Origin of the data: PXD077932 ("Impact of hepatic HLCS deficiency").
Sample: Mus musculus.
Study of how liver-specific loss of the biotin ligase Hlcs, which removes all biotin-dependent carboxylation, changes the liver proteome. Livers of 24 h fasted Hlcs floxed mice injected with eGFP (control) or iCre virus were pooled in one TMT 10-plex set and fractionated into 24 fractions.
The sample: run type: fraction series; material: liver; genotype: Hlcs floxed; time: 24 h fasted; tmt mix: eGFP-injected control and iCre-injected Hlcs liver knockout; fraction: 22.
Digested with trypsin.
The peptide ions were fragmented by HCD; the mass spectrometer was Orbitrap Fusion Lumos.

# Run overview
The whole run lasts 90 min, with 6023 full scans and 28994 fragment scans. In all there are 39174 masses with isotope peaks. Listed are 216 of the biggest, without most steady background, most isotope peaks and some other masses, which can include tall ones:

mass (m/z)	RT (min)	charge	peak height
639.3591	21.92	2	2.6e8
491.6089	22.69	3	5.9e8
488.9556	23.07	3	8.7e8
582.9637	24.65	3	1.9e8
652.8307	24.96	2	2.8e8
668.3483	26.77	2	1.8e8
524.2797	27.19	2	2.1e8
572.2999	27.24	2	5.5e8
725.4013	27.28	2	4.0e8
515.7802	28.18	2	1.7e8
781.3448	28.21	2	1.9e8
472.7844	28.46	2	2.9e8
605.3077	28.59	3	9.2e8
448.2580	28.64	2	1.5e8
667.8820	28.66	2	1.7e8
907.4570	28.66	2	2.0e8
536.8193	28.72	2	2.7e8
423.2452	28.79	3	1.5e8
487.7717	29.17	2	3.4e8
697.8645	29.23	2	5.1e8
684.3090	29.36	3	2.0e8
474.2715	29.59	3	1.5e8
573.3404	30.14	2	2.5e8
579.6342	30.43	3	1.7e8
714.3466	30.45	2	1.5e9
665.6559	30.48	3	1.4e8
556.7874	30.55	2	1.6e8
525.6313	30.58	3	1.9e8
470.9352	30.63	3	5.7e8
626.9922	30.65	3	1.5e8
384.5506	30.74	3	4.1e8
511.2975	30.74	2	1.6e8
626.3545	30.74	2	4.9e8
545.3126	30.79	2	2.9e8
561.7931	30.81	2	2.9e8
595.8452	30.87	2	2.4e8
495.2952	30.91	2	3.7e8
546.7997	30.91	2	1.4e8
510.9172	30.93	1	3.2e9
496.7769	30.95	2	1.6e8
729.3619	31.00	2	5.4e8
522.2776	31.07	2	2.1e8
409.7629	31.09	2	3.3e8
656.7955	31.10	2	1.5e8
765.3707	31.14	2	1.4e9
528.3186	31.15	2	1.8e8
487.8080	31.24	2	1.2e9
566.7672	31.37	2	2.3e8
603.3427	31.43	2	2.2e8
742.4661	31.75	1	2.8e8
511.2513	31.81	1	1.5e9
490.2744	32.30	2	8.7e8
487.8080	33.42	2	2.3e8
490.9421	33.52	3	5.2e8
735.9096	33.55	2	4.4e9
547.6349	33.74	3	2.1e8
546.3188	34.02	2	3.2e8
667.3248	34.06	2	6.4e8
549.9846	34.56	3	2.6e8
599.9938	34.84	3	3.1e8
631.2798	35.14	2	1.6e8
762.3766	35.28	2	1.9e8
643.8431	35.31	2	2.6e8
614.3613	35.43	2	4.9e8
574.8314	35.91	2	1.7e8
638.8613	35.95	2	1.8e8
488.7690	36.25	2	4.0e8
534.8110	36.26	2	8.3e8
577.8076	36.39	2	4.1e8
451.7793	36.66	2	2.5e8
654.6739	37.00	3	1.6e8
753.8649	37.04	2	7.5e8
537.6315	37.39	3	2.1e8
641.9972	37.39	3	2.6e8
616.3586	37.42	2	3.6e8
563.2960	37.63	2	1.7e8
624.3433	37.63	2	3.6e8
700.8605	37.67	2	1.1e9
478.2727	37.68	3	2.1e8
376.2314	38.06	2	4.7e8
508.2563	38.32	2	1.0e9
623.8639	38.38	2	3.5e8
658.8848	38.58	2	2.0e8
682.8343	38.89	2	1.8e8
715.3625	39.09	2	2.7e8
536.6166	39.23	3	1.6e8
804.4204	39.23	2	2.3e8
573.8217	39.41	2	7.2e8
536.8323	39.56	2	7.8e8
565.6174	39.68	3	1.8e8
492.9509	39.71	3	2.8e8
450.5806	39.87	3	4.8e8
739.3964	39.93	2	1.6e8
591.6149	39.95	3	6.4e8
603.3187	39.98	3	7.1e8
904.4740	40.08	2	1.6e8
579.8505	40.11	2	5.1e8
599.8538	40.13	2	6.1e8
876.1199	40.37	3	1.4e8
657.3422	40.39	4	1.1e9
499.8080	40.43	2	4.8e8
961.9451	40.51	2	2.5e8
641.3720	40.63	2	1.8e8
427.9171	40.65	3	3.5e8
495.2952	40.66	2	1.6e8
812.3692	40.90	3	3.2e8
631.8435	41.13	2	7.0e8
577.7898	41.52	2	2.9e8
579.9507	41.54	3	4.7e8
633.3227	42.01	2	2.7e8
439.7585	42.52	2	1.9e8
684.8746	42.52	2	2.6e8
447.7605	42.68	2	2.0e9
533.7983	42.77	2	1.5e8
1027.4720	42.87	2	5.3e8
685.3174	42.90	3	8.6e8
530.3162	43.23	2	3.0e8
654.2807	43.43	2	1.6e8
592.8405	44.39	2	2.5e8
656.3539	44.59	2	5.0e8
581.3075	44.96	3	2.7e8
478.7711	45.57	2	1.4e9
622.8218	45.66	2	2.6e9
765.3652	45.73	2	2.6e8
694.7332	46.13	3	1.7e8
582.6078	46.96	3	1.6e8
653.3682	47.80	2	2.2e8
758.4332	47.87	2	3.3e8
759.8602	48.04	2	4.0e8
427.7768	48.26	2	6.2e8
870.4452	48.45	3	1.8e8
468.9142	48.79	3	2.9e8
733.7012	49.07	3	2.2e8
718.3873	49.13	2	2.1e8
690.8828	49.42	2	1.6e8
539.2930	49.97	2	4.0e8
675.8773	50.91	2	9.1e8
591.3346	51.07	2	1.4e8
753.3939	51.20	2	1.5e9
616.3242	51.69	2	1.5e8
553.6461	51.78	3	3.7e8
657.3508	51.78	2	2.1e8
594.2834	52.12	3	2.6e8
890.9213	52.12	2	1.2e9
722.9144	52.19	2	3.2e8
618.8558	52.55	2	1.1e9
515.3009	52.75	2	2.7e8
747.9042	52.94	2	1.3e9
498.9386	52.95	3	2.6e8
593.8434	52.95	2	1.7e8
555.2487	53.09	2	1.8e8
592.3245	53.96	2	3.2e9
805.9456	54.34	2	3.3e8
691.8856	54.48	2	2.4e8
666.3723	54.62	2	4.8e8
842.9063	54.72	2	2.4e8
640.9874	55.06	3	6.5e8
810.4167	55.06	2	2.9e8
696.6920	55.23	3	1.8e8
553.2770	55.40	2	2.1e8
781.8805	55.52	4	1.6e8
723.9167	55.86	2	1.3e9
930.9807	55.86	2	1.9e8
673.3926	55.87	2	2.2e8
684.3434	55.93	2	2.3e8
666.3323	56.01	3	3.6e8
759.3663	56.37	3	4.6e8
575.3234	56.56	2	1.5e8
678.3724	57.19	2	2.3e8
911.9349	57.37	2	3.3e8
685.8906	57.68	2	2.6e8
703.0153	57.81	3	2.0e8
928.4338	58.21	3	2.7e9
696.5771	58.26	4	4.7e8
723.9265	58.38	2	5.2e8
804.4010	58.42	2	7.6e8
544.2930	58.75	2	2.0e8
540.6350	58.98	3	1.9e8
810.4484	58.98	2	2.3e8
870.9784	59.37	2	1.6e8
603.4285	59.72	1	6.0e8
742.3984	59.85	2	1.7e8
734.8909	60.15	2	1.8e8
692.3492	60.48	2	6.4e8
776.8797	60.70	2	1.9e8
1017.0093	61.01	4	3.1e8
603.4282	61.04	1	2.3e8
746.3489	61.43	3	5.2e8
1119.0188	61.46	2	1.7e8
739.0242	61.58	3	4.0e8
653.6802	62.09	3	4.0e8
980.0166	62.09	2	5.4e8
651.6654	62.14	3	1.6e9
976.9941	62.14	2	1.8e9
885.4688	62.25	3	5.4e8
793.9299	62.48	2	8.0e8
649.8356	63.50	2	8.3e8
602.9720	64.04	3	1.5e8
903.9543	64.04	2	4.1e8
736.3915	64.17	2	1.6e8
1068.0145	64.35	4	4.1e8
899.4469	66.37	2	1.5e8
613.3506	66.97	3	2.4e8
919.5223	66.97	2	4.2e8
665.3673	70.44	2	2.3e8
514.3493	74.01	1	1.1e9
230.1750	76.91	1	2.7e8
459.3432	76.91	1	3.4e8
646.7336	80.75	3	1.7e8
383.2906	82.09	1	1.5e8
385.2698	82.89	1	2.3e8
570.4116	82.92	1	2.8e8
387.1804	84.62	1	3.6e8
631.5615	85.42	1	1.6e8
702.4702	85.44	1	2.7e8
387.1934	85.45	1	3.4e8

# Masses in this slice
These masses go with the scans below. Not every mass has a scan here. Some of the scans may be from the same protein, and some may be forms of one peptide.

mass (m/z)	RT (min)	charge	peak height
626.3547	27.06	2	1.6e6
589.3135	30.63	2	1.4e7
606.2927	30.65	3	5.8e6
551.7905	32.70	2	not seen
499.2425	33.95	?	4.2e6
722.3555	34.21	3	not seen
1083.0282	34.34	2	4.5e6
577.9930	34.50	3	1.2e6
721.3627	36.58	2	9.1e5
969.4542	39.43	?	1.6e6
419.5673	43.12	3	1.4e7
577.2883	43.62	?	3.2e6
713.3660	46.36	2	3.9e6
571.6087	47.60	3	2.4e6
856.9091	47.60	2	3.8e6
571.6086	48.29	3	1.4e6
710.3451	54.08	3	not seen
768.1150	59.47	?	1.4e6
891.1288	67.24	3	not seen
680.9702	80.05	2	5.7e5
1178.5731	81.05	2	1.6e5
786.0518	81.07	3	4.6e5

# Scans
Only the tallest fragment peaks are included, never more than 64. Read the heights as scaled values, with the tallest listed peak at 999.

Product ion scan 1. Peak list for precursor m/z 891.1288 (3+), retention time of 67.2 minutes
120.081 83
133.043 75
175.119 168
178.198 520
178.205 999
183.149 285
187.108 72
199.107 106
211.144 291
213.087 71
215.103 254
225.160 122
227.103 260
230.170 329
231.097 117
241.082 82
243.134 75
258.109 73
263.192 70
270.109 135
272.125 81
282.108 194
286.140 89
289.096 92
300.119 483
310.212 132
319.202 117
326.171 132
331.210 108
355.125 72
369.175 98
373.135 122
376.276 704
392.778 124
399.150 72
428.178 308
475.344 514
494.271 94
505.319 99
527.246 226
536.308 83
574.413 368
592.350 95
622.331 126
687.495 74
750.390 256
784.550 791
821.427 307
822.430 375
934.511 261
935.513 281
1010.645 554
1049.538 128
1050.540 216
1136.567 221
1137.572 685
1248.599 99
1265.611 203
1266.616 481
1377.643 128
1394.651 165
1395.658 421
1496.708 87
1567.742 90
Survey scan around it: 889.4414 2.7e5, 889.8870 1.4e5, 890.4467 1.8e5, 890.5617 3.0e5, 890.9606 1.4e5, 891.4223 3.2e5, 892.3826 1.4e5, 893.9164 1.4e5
Peptide matches: none found

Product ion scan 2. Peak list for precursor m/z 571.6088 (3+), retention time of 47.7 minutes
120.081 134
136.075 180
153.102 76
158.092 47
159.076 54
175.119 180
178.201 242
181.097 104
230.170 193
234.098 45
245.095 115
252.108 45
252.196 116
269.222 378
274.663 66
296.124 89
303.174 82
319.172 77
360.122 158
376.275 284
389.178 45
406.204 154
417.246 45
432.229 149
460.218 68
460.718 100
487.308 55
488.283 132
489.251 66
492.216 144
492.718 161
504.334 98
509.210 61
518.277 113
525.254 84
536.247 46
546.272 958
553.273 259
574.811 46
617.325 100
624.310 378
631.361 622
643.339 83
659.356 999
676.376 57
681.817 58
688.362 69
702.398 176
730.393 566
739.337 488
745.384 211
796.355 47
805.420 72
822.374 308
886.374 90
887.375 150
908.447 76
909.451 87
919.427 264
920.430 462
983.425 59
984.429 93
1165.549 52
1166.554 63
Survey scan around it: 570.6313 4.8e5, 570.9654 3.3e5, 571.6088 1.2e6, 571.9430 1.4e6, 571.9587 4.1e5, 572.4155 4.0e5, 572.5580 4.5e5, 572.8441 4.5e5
Peptide matches:
- [+229.1629]-SDGGLAPM[+15.9949]DAFSGSR | 0.99
Source protein: 5-oxoprolinase (Oplah, Q8K010)
Assignments: 120.081 is Imm-F | 158.092 is y1-17 | 175.119 is y1 | 230.170 is intact tag | 245.095 is internal-PM[+15.9949] | 319.172 is y3 | 360.122 is internal-PM[+15.9949]D | 389.178 is y4-17 | 406.204 is y4 | 432.229 is b2 | 460.218 is y9-64^2 | 489.251 is b3 | 492.216 is y9^2 | 492.718 is y9^2 isotope | 518.277 is a4 | 536.247 is y5-17 | 546.272 is b4 | 553.273 is y5 | 624.310 is y6 | 631.361 is a5 | 659.356 is b5 | 702.398 is a6 | 730.393 is b6 | 739.337 is y7 | 822.374 is y8-64 | 886.374 is y8 | 919.427 is y9-64 | 983.425 is y9

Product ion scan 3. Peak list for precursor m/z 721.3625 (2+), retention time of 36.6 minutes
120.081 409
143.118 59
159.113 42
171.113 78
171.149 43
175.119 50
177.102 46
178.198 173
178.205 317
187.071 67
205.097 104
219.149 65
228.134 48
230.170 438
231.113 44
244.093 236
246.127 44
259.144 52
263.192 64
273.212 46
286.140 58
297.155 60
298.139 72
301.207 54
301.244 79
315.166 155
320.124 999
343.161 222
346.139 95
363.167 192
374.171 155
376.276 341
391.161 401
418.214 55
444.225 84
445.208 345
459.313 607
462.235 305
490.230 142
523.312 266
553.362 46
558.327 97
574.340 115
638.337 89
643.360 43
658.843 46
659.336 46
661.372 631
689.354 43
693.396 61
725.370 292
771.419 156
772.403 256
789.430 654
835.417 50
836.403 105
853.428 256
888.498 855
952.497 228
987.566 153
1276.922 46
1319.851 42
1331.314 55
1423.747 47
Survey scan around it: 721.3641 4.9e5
Peptide matches:
- FGDAVVQSDM[+15.9949]K[+229.1629] | 0.99
Source protein: Heat shock 70 kDa protein 1A (Hspa1a, Q61696) (or a close relative)
Assignments: 120.081 is Imm-F | 177.102 is a2 | 205.097 is b2 | 230.170 is intact tag | 244.093 is internal-GDA | 286.140 is internal-DAV | 297.155 is internal-VQS-18 | 315.166 is internal-VQS | 320.124 is b3 | 343.161 is internal-GDAV | 363.167 is a4 | 376.276 is y1 | 391.161 is b4 | 418.214 is y5-18^2 | 459.313 is y2-64 | 462.235 is a5 | 490.230 is b5 | 523.312 is y2 | 574.340 is y3-64 | 638.337 is y3 | 661.372 is y4-64 | 725.370 is y4 | 789.430 is y5-64 | 835.417 is y5-18 | 836.403 is y5-17 | 853.428 is y5 | 888.498 is y6-64 | 952.497 is y6 | 987.566 is y7-64

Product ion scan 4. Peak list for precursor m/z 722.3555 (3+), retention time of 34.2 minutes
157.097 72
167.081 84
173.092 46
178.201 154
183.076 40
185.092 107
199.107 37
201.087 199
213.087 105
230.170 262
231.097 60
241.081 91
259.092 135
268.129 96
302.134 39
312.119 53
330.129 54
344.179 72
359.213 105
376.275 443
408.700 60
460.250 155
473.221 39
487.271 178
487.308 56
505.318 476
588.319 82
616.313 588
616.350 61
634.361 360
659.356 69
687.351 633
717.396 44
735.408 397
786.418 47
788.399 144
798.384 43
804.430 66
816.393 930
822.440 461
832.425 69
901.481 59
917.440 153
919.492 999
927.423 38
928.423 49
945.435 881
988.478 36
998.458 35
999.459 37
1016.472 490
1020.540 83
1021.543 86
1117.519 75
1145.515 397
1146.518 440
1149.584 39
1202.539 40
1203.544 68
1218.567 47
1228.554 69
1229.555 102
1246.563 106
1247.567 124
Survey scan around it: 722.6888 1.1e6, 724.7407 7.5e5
Peptide matches:
- [+229.1629]-EQEAEEAETPSTEEK[+229.1629] | 0.99
Source protein: m7GpppX diphosphatase (Dcps, Q9DAR7)
Assignments: 157.097 is internal-PS-28 | 167.081 is internal-PS-18 | 173.092 is internal-EA-28 | 183.076 is internal-EA-18 | 185.092 is internal-PS | 199.107 is internal-TP | 201.087 is internal-EA | 213.087 is internal-ET-18 | 230.170 is intact tag | 231.097 is internal-ET | 241.081 is internal-EE-18 | 259.092 is internal-EE | 302.134 is internal-AET | 312.119 is internal-EAE-18 | 330.129 is internal-EAE | 359.213 is b1 | 376.275 is y1 | 460.250 is y6^2 | 487.271 is b2 | 487.308 is y2-18 | 505.318 is y2 | 588.319 is a3 | 616.313 is b3 | 616.350 is y3-18 | 634.361 is y3 | 659.356 is a4 | 687.351 is b4 | 717.396 is y4-18 | 735.408 is y4 | 788.399 is a5 | 798.384 is b5-18 | 804.430 is y5-18 | 816.393 is b5 | 822.440 is y5 | 901.481 is y6-18 | 917.440 is a6 | 919.492 is y6 | 927.423 is b6-18 | 945.435 is b6 | 988.478 is a7 | 998.458 is b7-18 | 999.459 is b7-18 isotope | 1016.472 is b7 | 1020.540 is y7 | 1021.543 is y7 isotope | 1117.519 is a8 | 1145.515 is b8 | 1146.518 is b8 isotope | 1149.584 is y8 | 1218.567 is a9 | 1228.554 is b9-18 | 1229.555 is b9-18 isotope | 1246.563 is b9 | 1247.567 is b9 isotope

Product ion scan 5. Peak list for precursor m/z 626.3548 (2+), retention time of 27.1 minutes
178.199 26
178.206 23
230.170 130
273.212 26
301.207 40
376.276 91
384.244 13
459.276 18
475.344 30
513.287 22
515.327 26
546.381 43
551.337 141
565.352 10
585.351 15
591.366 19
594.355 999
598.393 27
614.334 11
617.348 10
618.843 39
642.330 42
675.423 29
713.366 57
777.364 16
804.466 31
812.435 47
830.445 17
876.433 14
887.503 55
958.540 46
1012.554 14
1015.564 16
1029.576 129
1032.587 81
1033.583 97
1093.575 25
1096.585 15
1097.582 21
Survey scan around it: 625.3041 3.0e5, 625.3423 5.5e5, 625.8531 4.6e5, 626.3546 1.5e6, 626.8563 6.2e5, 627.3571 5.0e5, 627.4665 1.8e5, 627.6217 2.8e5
Peptide matches:
- [+229.1629]-AM[+15.9949]EEAVK[+229.1629] | 0.90
Source protein: Coiled-coil domain-containing protein 91 (Ccdc91, Q9D8L5)
Assignments: 230.170 is intact tag | 273.212 is a1 | 301.207 is b1 | 376.276 is y1 | 384.244 is b2-64 | 475.344 is y2 | 513.287 is b3-64 | 546.381 is y3 | 594.355 is parent-64^2 | 617.348 is parent-18^2 | 642.330 is b4-64 | 675.423 is y4 | 713.366 is b5-64 | 777.364 is b5 | 804.466 is y5 | 812.435 is b6-64 | 876.433 is b6 | 887.503 is y6-64

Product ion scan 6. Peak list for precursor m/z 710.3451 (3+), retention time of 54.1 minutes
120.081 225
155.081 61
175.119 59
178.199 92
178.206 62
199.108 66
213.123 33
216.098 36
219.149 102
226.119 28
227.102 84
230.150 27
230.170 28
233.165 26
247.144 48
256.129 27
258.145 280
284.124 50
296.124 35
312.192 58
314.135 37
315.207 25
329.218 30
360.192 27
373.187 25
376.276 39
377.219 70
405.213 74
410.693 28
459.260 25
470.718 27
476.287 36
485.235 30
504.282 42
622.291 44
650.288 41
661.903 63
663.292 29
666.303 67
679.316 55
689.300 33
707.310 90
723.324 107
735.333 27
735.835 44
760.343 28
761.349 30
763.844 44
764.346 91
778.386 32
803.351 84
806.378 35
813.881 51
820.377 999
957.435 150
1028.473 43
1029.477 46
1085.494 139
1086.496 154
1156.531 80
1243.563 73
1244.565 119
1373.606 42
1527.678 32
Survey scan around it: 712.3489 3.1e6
Peptide matches:
- SGLFVVGPESAGAHPGPAC[+57.0215]YR | 0.99
Source protein: 5-oxoprolinase (Oplah, Q8K010)
Assignments: 120.081 is Imm-F | 155.081 is internal-GP | 175.119 is y1 | 199.108 is internal-PE-28 | 216.098 is internal-SAG | 219.149 is internal-FV-28 | 226.119 is internal-GPA | 227.102 is internal-PE | 230.150 is a3 | 247.144 is internal-FV | 258.145 is b3 | 284.124 is internal-GPE | 296.124 is internal-PES-18 | 314.135 is internal-PES | 377.219 is a4 | 405.213 is b4 | 410.693 is y7^2 | 476.287 is a5 | 504.282 is b5 | 622.291 is y12^2 | 666.303 is y5 | 723.324 is y6 | 735.333 is y14^2 | 735.835 is y14^2 isotope | 763.844 is y15^2 | 803.351 is y7-17 | 820.377 is y7 | 957.435 is y8 | 1028.473 is y9 | 1029.477 is y9 isotope | 1085.494 is y10 | 1086.496 is y10 isotope | 1156.531 is y11 | 1243.563 is y12

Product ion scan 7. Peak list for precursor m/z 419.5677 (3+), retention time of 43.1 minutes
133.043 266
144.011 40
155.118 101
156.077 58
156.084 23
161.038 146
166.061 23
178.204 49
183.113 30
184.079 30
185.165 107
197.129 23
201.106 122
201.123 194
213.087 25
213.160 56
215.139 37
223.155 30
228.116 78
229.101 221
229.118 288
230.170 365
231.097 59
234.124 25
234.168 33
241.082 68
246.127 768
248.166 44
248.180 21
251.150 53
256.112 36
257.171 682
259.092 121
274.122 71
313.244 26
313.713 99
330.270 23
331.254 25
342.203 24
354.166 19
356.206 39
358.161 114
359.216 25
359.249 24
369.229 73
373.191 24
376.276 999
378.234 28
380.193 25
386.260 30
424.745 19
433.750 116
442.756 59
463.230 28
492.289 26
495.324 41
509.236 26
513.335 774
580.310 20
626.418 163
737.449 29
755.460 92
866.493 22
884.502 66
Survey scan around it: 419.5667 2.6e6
Peptide matches:
- C[+57.0215]LVEELHK[+229.1629] | 0.99
Source protein: Cytochrome P450 2C44 (Cyp2c23, E9Q5K4)
Assignments: 133.043 is a1 | 185.165 is internal-LV-28 | 201.123 is internal-VE-28 | 213.160 is internal-LV | 223.155 is internal-LH-28 | 229.118 is internal-VE | 230.170 is intact tag | 231.097 is internal-EE-28 | 241.082 is internal-EE-18 | 246.127 is a2 | 251.150 is internal-LH | 256.112 is b2-18 | 257.171 is y2^2 | 259.092 is internal-EE | 274.122 is b2 | 313.713 is y3^2 | 342.203 is internal-LVE | 358.161 is internal-VEE | 359.249 is y1-17 | 369.229 is y4-18^2 | 373.191 is b3 | 376.276 is y1 | 378.234 is y4^2 | 380.193 is internal-ELH | 433.750 is y5-18^2 | 442.756 is y5^2 | 492.289 is y6^2 | 495.324 is y2-18 | 509.236 is internal-EELH | 513.335 is y2 | 626.418 is y3 | 737.449 is y4-18 | 755.460 is y4 | 866.493 is y5-18 | 884.502 is y5

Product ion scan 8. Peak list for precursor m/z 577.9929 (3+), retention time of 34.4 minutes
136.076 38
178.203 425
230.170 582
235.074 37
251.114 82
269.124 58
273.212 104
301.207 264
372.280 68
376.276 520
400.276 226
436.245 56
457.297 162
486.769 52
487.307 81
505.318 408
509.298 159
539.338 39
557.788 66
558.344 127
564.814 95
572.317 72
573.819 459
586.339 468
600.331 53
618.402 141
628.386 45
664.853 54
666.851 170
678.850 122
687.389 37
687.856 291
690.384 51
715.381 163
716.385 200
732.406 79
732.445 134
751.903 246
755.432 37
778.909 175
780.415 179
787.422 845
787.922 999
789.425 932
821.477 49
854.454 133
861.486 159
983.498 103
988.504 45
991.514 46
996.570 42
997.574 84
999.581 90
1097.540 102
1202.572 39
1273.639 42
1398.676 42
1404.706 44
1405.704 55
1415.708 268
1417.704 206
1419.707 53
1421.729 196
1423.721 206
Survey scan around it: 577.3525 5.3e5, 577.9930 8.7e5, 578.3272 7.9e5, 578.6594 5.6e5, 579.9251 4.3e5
Peptide matches:
- [+229.1629]-AVGEERENLEK[+229.1629] | 0.99
Source protein: Coiled-coil domain-containing protein 91 (Ccdc91, Q9D8L5)
Assignments: 230.170 is intact tag | 273.212 is a1 | 301.207 is b1 | 372.280 is a2 | 376.276 is y1 | 400.276 is b2 | 436.245 is b6^2 | 457.297 is b3 | 487.307 is y2-18 | 505.318 is y2 | 509.298 is y6^2 | 557.788 is b8^2 | 558.344 is a4 | 564.814 is y7-18^2 | 572.317 is parent-17^3 | 573.819 is y7^2 | 586.339 is b4 | 618.402 is y3 | 666.851 is y9^2 | 678.850 is b10^2 | 687.389 is a5 | 715.381 is b5 | 716.385 is y10^2 | 732.445 is y4 | 854.454 is b6-17 | 861.486 is y5 | 983.498 is b7-17 | 999.581 is y6-18 | 1097.540 is b8-17

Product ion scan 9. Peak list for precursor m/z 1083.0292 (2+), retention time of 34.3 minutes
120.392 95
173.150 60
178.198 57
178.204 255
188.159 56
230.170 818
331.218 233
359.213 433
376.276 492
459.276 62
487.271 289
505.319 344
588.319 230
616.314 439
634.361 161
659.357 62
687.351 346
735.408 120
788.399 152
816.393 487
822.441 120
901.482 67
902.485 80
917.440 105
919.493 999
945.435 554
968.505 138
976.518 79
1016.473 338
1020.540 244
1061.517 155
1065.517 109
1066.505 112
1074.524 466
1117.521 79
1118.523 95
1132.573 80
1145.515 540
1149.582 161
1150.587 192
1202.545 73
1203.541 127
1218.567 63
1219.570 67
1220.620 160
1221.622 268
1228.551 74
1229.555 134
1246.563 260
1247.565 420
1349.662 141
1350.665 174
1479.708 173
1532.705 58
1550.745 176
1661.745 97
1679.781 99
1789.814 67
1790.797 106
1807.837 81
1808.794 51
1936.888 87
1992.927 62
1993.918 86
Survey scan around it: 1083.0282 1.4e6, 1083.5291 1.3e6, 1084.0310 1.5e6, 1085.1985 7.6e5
The same neutral mass as scan 4, at another charge and at about the same time. Recurring here: scan 4's y1, y2, y3, y4, y5, y6, y7 and y8.
Peptide matches:
- [+229.1629]-EQEAEEAETPSTEEK[+229.1629] | 0.99
Source protein: m7GpppX diphosphatase (Dcps, Q9DAR7)
Assignments: 230.170 is intact tag | 331.218 is a1 | 359.213 is b1 | 376.276 is y1 | 459.276 is a2 | 487.271 is b2 | 505.319 is y2 | 588.319 is a3 | 616.314 is b3 | 634.361 is y3 | 659.357 is a4 | 687.351 is b4 | 735.408 is y4 | 788.399 is a5 | 816.393 is b5 | 822.441 is y5 | 901.482 is y6-18 | 917.440 is a6 | 919.493 is y6 | 945.435 is b6 | 1016.473 is b7 | 1020.540 is y7 | 1074.524 is parent-17^2 | 1117.521 is a8 | 1118.523 is a8 isotope | 1145.515 is b8 | 1149.582 is y8 | 1150.587 is y8 isotope | 1218.567 is a9 | 1219.570 is a9 isotope | 1220.620 is y9 | 1228.551 is b9-18 | 1246.563 is b9 | 1349.662 is y10 | 1350.665 is y10 isotope | 1532.705 is y12-17 | 1661.745 is y13-17

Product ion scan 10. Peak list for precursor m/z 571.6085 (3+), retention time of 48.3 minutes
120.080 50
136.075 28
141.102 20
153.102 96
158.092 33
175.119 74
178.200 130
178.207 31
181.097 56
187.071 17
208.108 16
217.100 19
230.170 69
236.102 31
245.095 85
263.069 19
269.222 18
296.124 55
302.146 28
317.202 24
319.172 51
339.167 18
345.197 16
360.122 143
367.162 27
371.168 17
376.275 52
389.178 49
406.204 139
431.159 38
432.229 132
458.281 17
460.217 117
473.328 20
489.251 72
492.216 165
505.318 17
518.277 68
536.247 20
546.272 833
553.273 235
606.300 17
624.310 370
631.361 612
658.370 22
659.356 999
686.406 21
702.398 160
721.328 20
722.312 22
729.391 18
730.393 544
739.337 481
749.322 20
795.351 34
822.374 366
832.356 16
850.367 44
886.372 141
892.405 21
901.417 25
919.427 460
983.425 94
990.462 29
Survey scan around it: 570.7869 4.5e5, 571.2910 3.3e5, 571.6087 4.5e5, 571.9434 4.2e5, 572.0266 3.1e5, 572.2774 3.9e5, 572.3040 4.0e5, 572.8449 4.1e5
The same precursor as scan 2. The peaks in common include scan 2's y3, y4, y5, y6, y7, y8, y9 and y9^2.
Peptide matches:
- [+229.1629]-SDGGLAPM[+15.9949]DAFSGSR | 0.99
Source protein: 5-oxoprolinase (Oplah, Q8K010)
Assignments: 120.080 is Imm-F | 158.092 is y1-17 | 175.119 is y1 | 187.071 is internal-DA | 217.100 is internal-PM[+15.9949]-28 | 230.170 is intact tag | 245.095 is internal-PM[+15.9949] | 263.069 is internal-M[+15.9949]D | 302.146 is y3-17 | 317.202 is b1 | 319.172 is y3 | 360.122 is internal-PM[+15.9949]D | 389.178 is y4-17 | 406.204 is y4 | 431.159 is internal-APM[+15.9949]D | 432.229 is b2 | 460.217 is y9-64^2 | 489.251 is b3 | 492.216 is y9^2 | 518.277 is a4 | 536.247 is y5-17 | 546.272 is b4 | 553.273 is y5 | 606.300 is y6-18 | 624.310 is y6 | 631.361 is a5 | 659.356 is b5 | 702.398 is a6 | 721.328 is y7-18 | 722.312 is y7-17 | 730.393 is b6 | 739.337 is y7 | 822.374 is y8-64 | 886.372 is y8 | 919.427 is y9-64 | 983.425 is y9 | 990.462 is y10-64

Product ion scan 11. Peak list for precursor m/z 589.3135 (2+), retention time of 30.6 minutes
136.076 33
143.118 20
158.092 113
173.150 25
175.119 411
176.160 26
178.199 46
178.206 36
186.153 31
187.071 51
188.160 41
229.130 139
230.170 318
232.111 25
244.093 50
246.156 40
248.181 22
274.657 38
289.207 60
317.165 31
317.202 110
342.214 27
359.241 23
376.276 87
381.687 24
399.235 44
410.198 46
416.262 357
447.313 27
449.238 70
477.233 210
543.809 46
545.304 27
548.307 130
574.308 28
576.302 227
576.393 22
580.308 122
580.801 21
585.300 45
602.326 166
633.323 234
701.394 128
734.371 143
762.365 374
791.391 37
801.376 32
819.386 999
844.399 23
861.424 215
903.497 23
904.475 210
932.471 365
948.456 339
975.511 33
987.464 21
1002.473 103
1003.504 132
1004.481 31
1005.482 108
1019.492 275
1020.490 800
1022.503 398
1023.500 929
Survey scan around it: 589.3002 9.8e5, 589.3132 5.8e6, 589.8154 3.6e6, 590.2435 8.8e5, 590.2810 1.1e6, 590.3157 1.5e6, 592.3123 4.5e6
Peptide matches:
- [+229.1629]-SC[+57.0215]VGEGLAR | 0.99
Source protein: Cytochrome P450 2C44 (Cyp2c23, E9Q5K4)
Assignments: 158.092 is y1-17 | 175.119 is y1 | 187.071 is internal-GE | 229.130 is y2-17 | 230.170 is intact tag | 244.093 is internal-GEG | 246.156 is y2 | 289.207 is a1 | 317.202 is b1 | 342.214 is y3-17 | 359.241 is y3 | 399.235 is y4-17 | 416.262 is y4 | 449.238 is a2 | 477.233 is b2 | 545.304 is y5 | 548.307 is a3 | 576.302 is b3 | 580.308 is parent-18^2 | 580.801 is parent-17^2 | 585.300 is y6-17 | 602.326 is y6 | 633.323 is b4 | 701.394 is y7 | 734.371 is a5 | 762.365 is b5 | 791.391 is a6 | 801.376 is b6-18 | 819.386 is b6 | 844.399 is y8-17 | 861.424 is y8 | 904.475 is a7 | 932.471 is b7 | 975.511 is a8 | 1003.504 is b8

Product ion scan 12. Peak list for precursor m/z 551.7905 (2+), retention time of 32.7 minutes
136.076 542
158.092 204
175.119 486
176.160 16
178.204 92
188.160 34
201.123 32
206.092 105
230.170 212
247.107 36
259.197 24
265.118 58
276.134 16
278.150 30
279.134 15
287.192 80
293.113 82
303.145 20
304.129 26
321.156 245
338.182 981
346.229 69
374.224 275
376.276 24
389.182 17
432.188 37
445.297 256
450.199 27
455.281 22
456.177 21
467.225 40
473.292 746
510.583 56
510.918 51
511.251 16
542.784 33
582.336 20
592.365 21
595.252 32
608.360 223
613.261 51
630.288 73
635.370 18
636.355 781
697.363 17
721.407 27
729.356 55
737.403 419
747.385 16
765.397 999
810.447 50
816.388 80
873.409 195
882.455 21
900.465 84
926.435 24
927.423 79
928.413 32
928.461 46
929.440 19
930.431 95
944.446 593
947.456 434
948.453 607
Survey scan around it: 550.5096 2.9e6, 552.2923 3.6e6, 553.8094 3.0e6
Peptide matches:
- [+229.1629]-GSVYEYR | 0.99
Source protein: 5-oxoprolinase (Oplah, Q8K010)
Assignments: 136.076 is Imm-Y | 158.092 is y1-17 | 175.119 is y1 | 230.170 is intact tag | 259.197 is a1 | 265.118 is internal-YE-28 | 287.192 is b1 | 293.113 is internal-YE | 321.156 is y2-17 | 338.182 is y2 | 346.229 is a2 | 374.224 is b2 | 445.297 is a3 | 450.199 is y3-17 | 455.281 is b3-18 | 456.177 is internal-YEY | 467.225 is y3 | 473.292 is b3 | 542.784 is parent-18^2 | 608.360 is a4 | 613.261 is y4-17 | 630.288 is y4 | 636.355 is b4 | 729.356 is y5 | 737.403 is a5 | 747.385 is b5-18 | 765.397 is b5 | 816.388 is y6 | 900.465 is a6 | 928.461 is b6

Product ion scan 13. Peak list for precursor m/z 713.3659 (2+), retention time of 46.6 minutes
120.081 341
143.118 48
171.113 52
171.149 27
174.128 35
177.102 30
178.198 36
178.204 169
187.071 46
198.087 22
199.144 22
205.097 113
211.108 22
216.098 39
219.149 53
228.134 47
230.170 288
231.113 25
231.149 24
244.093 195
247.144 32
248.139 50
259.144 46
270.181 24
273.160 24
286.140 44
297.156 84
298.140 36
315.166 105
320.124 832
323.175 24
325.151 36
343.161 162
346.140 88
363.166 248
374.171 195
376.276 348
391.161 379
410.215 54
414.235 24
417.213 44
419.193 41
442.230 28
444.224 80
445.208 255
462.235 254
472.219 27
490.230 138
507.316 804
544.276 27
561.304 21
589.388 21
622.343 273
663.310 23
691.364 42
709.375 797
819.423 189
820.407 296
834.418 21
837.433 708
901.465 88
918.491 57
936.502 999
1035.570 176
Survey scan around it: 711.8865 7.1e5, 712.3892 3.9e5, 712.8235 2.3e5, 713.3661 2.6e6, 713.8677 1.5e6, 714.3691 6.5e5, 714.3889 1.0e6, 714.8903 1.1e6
Relative to scan 3, this peptide measures about 15.99 Da lighter. The peaks in common include that scan's b2, b3, b4, b5 and y1. Moved by the same mass: scan 3's y2 to 507.316, y3 to 622.343, y4 to 709.375, y5 to 837.433, y6 to 936.502.
Peptide matches:
- FGDAVVQSDMK[+229.1629] | 0.99
Source protein: Heat shock 70 kDa protein 1A (Hspa1a, Q61696) (or a close relative)
Assignments: 120.081 is Imm-F | 143.118 is internal-AV-28 | 171.113 is internal-AV | 171.149 is internal-VV-28 | 177.102 is a2 | 187.071 is internal-DA | 198.087 is internal-QS-18 | 199.144 is internal-VV | 205.097 is b2 | 216.098 is internal-QS | 228.134 is internal-VQ | 230.170 is intact tag | 244.093 is internal-GDA | 270.181 is internal-AVV | 286.140 is internal-DAV | 297.156 is internal-VQS-18 | 315.166 is internal-VQS | 320.124 is b3 | 343.161 is internal-GDAV | 363.166 is a4 | 376.276 is y1 | 391.161 is b4 | 410.215 is y5-18^2 | 414.235 is internal-VVQS | 462.235 is a5 | 472.219 is b5-18 | 490.230 is b5 | 507.316 is y2 | 622.343 is y3 | 691.364 is y4-18 | 709.375 is y4 | 819.423 is y5-18 | 820.407 is y5-17 | 837.433 is y5 | 918.491 is y6-18 | 936.502 is y6 | 1035.570 is y7

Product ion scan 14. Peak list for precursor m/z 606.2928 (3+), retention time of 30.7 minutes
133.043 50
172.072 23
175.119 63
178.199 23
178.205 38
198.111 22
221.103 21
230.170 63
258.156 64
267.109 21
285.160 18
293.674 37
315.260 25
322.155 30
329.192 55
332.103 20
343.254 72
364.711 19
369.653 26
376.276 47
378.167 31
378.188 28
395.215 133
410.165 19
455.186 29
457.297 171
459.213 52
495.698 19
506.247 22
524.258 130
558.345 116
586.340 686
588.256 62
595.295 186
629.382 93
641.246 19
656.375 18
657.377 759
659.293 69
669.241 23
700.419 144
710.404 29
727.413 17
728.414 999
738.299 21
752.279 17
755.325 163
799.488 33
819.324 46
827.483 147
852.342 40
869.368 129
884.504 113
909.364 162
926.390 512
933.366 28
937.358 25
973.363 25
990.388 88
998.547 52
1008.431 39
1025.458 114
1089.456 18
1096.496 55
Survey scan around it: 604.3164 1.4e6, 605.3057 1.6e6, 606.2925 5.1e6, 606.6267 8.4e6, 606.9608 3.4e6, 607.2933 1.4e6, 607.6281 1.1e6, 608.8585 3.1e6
Peptide matches:
- [+229.1629]-LNEAAVGNC[+57.0215]AEHM[+15.9949]R | 0.99
Source protein: Coiled-coil-helix-coiled-coil-helix domain-containing protein 5 (Chchd5, Q9CQP3)
Assignments: 133.043 is Imm-C(cam) | 172.072 is internal-GN | 175.119 is y1 | 230.170 is intact tag | 258.156 is y2-64 | 267.109 is internal-EH | 315.260 is a1 | 322.155 is y2 | 332.103 is internal-GNC[+57.0215] | 343.254 is b1 | 378.167 is y6-64^2 | 395.215 is y3-64 | 410.165 is y6^2 | 457.297 is b2 | 459.213 is y3 | 495.698 is y8^2 | 524.258 is y4-64 | 558.345 is a3 | 586.340 is b3 | 588.256 is y4 | 595.295 is y5-64 | 629.382 is a4 | 657.377 is b4 | 659.293 is y5 | 700.419 is a5 | 710.404 is b5-18 | 728.414 is b5 | 755.325 is y6-64 | 799.488 is a6 | 819.324 is y6 | 827.483 is b6 | 869.368 is y7-64 | 884.504 is b7 | 926.390 is y8-64 | 933.366 is y7 | 973.363 is y8-17 | 990.388 is y8 | 998.547 is b8 | 1025.458 is y9-64 | 1089.456 is y9 | 1096.496 is y10-64

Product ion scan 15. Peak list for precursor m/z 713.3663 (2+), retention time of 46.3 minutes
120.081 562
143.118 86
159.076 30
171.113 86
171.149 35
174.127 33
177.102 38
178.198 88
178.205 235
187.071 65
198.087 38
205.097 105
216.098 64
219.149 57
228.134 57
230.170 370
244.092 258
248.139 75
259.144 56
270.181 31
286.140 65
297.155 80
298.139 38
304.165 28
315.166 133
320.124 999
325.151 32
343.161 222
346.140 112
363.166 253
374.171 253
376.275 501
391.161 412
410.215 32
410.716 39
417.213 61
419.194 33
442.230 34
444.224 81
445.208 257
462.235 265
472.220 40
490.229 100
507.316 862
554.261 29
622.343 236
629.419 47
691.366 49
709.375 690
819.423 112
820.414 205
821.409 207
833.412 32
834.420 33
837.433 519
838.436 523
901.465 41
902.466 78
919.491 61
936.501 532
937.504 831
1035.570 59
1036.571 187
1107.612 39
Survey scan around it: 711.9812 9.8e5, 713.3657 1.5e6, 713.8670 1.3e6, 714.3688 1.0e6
The same precursor as scan 13 and at about the same time. Recurring here: that scan's b5, y1, y2, y3, y4, y5, y6 and y7.
Peptide matches:
- FGDAVVQSDMK[+229.1629] | 0.99
Source protein: Heat shock 70 kDa protein 1A (Hspa1a, Q61696) (or a close relative)
Assignments: 120.081 is Imm-F | 143.118 is internal-AV-28 | 159.076 is internal-DA-28 | 171.113 is internal-AV | 177.102 is a2 | 187.071 is internal-DA | 198.087 is internal-QS-18 | 205.097 is b2 | 216.098 is internal-QS | 228.134 is internal-VQ | 230.170 is intact tag | 244.092 is internal-GDA | 270.181 is internal-AVV | 286.140 is internal-DAV | 297.155 is internal-VQS-18 | 315.166 is internal-VQS | 320.124 is b3 | 343.161 is internal-GDAV | 363.166 is a4 | 376.275 is y1 | 391.161 is b4 | 410.215 is y5-18^2 | 462.235 is a5 | 472.220 is b5-18 | 490.229 is b5 | 507.316 is y2 | 622.343 is y3 | 691.366 is y4-18 | 709.375 is y4 | 819.423 is y5-18 | 820.414 is y5-17 | 837.433 is y5 | 838.436 is y5 isotope | 936.501 is y6 | 1035.570 is y7

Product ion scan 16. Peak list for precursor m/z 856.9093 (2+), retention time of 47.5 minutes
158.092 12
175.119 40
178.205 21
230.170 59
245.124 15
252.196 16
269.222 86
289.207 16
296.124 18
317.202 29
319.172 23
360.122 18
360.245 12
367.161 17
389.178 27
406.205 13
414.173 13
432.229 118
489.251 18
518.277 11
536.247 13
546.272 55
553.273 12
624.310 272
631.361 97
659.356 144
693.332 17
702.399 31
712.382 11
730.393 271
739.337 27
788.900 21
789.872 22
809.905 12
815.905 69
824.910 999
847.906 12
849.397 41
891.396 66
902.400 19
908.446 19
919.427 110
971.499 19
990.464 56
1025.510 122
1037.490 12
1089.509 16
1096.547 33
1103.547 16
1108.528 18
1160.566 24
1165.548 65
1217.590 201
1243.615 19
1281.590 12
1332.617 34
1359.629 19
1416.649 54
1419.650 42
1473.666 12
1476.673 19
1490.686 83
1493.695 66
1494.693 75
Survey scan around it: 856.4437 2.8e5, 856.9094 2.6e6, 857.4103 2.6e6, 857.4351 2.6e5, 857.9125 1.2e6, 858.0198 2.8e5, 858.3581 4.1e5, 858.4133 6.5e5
Same neutral mass as scan 10, at another charge. Recurring here: scan 10's b5, b6, y1, y3, y4, y5, y6 and y7.
Peptide matches:
- [+229.1629]-SDGGLAPM[+15.9949]DAFSGSR | 0.99
Source protein: 5-oxoprolinase (Oplah, Q8K010)
Assignments: 158.092 is y1-17 | 175.119 is y1 | 230.170 is intact tag | 245.124 is y2-17 | 289.207 is a1 | 317.202 is b1 | 319.172 is y3 | 360.122 is internal-PM[+15.9949]D | 389.178 is y4-17 | 406.205 is y4 | 432.229 is b2 | 489.251 is b3 | 518.277 is a4 | 536.247 is y5-17 | 546.272 is b4 | 553.273 is y5 | 624.310 is y6 | 631.361 is a5 | 659.356 is b5 | 702.399 is a6 | 712.382 is b6-18 | 730.393 is b6 | 739.337 is y7 | 824.910 is parent-64^2 | 847.906 is parent-18^2 | 919.427 is y9-64 | 990.464 is y10-64 | 1025.510 is b9-64 | 1089.509 is b9 | 1096.547 is b10-64 | 1103.547 is y11-64 | 1160.566 is y12-64 | 1217.590 is y13-64 | 1243.615 is b11-64 | 1281.590 is y13 | 1332.617 is y14-64

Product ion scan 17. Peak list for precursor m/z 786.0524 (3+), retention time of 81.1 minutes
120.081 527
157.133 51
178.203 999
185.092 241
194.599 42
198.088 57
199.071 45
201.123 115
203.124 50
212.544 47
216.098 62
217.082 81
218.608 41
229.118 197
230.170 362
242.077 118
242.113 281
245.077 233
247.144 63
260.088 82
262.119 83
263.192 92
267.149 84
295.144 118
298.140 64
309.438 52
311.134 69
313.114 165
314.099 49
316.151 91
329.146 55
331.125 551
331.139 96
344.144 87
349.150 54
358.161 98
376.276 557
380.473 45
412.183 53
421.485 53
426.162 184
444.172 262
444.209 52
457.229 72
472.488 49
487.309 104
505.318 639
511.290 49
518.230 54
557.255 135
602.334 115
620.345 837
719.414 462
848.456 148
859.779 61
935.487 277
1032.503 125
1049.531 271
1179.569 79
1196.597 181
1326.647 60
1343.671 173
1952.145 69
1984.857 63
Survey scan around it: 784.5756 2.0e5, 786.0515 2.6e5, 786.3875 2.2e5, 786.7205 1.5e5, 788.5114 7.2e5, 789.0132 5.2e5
Peptide matches:
- [+42.0106]-AAGSDLLDEVFFNSEVDEK[+229.1629] | 0.99
Source protein: TATA-box binding protein associated factor 4 (Taf4, E9QAP7)
Assignments: 120.081 is Imm-F | 185.092 is b2 | 198.088 is internal-AGS-18 | 199.071 is internal-SE-18 | 201.123 is internal-DL-28 | 216.098 is internal-AGS | 217.082 is internal-SE | 229.118 is internal-DL | 230.170 is intact tag | 242.077 is internal-GSD-18 | 242.113 is b3 | 245.077 is internal-DE | 247.144 is internal-VF | 260.088 is internal-GSD | 262.119 is internal-FN | 267.149 is internal-FF-28 | 295.144 is internal-FF | 298.140 is internal-SDL-18 | 311.134 is b4-18 | 313.114 is internal-NSE-18 | 316.151 is internal-SDL | 329.146 is b4 | 331.125 is internal-NSE | 331.139 is internal-FNS-18 | 344.144 is internal-DEV | 349.150 is internal-FNS | 358.161 is internal-LDE | 376.276 is y1 | 426.162 is b5-18 | 444.172 is b5 | 457.229 is internal-DLLD | 487.309 is y2-18 | 505.318 is y2 | 557.255 is b6 | 602.334 is y3-18 | 620.345 is y3 | 719.414 is y4 | 848.456 is y5 | 935.487 is y6 | 1032.503 is y7-17 | 1049.531 is y7 | 1179.569 is y8-17 | 1196.597 is y8 | 1326.647 is y9-17 | 1343.671 is y9

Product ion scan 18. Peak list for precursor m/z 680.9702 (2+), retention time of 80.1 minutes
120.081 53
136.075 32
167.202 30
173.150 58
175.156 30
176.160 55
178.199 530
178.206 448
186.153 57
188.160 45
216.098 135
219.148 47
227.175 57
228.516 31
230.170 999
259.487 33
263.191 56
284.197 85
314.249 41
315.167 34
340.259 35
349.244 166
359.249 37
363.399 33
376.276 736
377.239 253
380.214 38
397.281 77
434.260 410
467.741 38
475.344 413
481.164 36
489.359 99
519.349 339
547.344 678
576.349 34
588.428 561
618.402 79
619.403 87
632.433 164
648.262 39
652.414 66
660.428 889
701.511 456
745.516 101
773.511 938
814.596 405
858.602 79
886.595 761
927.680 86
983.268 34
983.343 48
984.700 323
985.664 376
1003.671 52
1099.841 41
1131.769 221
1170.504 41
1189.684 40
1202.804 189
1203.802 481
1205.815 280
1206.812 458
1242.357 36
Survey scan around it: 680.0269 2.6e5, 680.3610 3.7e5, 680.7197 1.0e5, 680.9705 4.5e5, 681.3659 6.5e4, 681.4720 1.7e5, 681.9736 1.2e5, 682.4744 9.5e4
Peptide matches:
- [+229.1629]-FGLLLLVK[+229.1629] | 0.99
Source protein: Cytochrome P450 2C44 (Cyp2c23, E9Q5K4)
Assignments: 120.081 is Imm-F | 227.175 is internal-LL | 230.170 is intact tag | 284.197 is internal-GLL | 340.259 is internal-LLL | 349.244 is a1 | 359.249 is y1-17 | 376.276 is y1 | 377.239 is b1 | 397.281 is internal-GLLL | 434.260 is b2 | 475.344 is y2 | 519.349 is a3 | 547.344 is b3 | 588.428 is y3 | 632.433 is a4 | 660.428 is b4 | 701.511 is y4 | 745.516 is a5 | 773.511 is b5 | 814.596 is y5 | 858.602 is a6 | 886.595 is b6 | 927.680 is y6 | 984.700 is y7 | 985.664 is b7

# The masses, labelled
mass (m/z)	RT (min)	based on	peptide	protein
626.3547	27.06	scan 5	[+229.1629]-AM[+15.9949]EEAVK[+229.1629]	Ccdc91
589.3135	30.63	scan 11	[+229.1629]-SC[+57.0215]VGEGLAR	Cyp2c23
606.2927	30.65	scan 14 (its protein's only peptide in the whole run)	[+229.1629]-LNEAAVGNC[+57.0215]AEHM[+15.9949]R	Chchd5 (rests on one peptide)
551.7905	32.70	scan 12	[+229.1629]-GSVYEYR	Oplah
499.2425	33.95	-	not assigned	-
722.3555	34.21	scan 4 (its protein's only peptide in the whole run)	[+229.1629]-EQEAEEAETPSTEEK[+229.1629]	Dcps (rests on one peptide)
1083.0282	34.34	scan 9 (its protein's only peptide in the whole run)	[+229.1629]-EQEAEEAETPSTEEK[+229.1629]	Dcps (rests on one peptide)
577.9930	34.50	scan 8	[+229.1629]-AVGEERENLEK[+229.1629]	Ccdc91
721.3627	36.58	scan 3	FGDAVVQSDM[+15.9949]K[+229.1629]	Hspa1a (or a close relative)
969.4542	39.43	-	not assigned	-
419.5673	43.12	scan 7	C[+57.0215]LVEELHK[+229.1629]	Cyp2c23
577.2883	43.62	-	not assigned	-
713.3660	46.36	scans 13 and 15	FGDAVVQSDMK[+229.1629]	Hspa1a (or a close relative)
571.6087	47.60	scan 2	[+229.1629]-SDGGLAPM[+15.9949]DAFSGSR	Oplah
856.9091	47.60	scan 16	[+229.1629]-SDGGLAPM[+15.9949]DAFSGSR	Oplah
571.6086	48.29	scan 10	[+229.1629]-SDGGLAPM[+15.9949]DAFSGSR	Oplah
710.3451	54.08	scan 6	SGLFVVGPESAGAHPGPAC[+57.0215]YR	Oplah
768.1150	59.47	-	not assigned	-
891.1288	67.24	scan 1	not assigned	-
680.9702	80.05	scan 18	[+229.1629]-FGLLLLVK[+229.1629]	Cyp2c23
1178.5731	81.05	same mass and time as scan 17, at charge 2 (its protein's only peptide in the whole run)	[+42.0106]-AAGSDLLDEVFFNSEVDEK[+229.1629]	Taf4 (rests on one peptide)
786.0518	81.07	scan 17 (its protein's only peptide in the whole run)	[+42.0106]-AAGSDLLDEVFFNSEVDEK[+229.1629]	Taf4 (rests on one peptide)

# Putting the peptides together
- Scans 2, 6, 10, 12 and 16: 3 peptides of 5-oxoprolinase (Oplah, Q8K010). These scans cover residues 270-284, 364-384 and 1276-1282 of its 1288 residues.
- Scans 5 and 8: 2 peptides of Coiled-coil domain-containing protein 91 (Ccdc91, Q9D8L5). These scans cover residues 322-332 and 385-391 of its 442 residues.
- Scans 7, 11 and 18: 3 peptides of Cytochrome P450 2C44 (Cyp2c23, E9Q5K4). These scans cover residues 155-162, 312-319 and 438-446 of its 494 residues.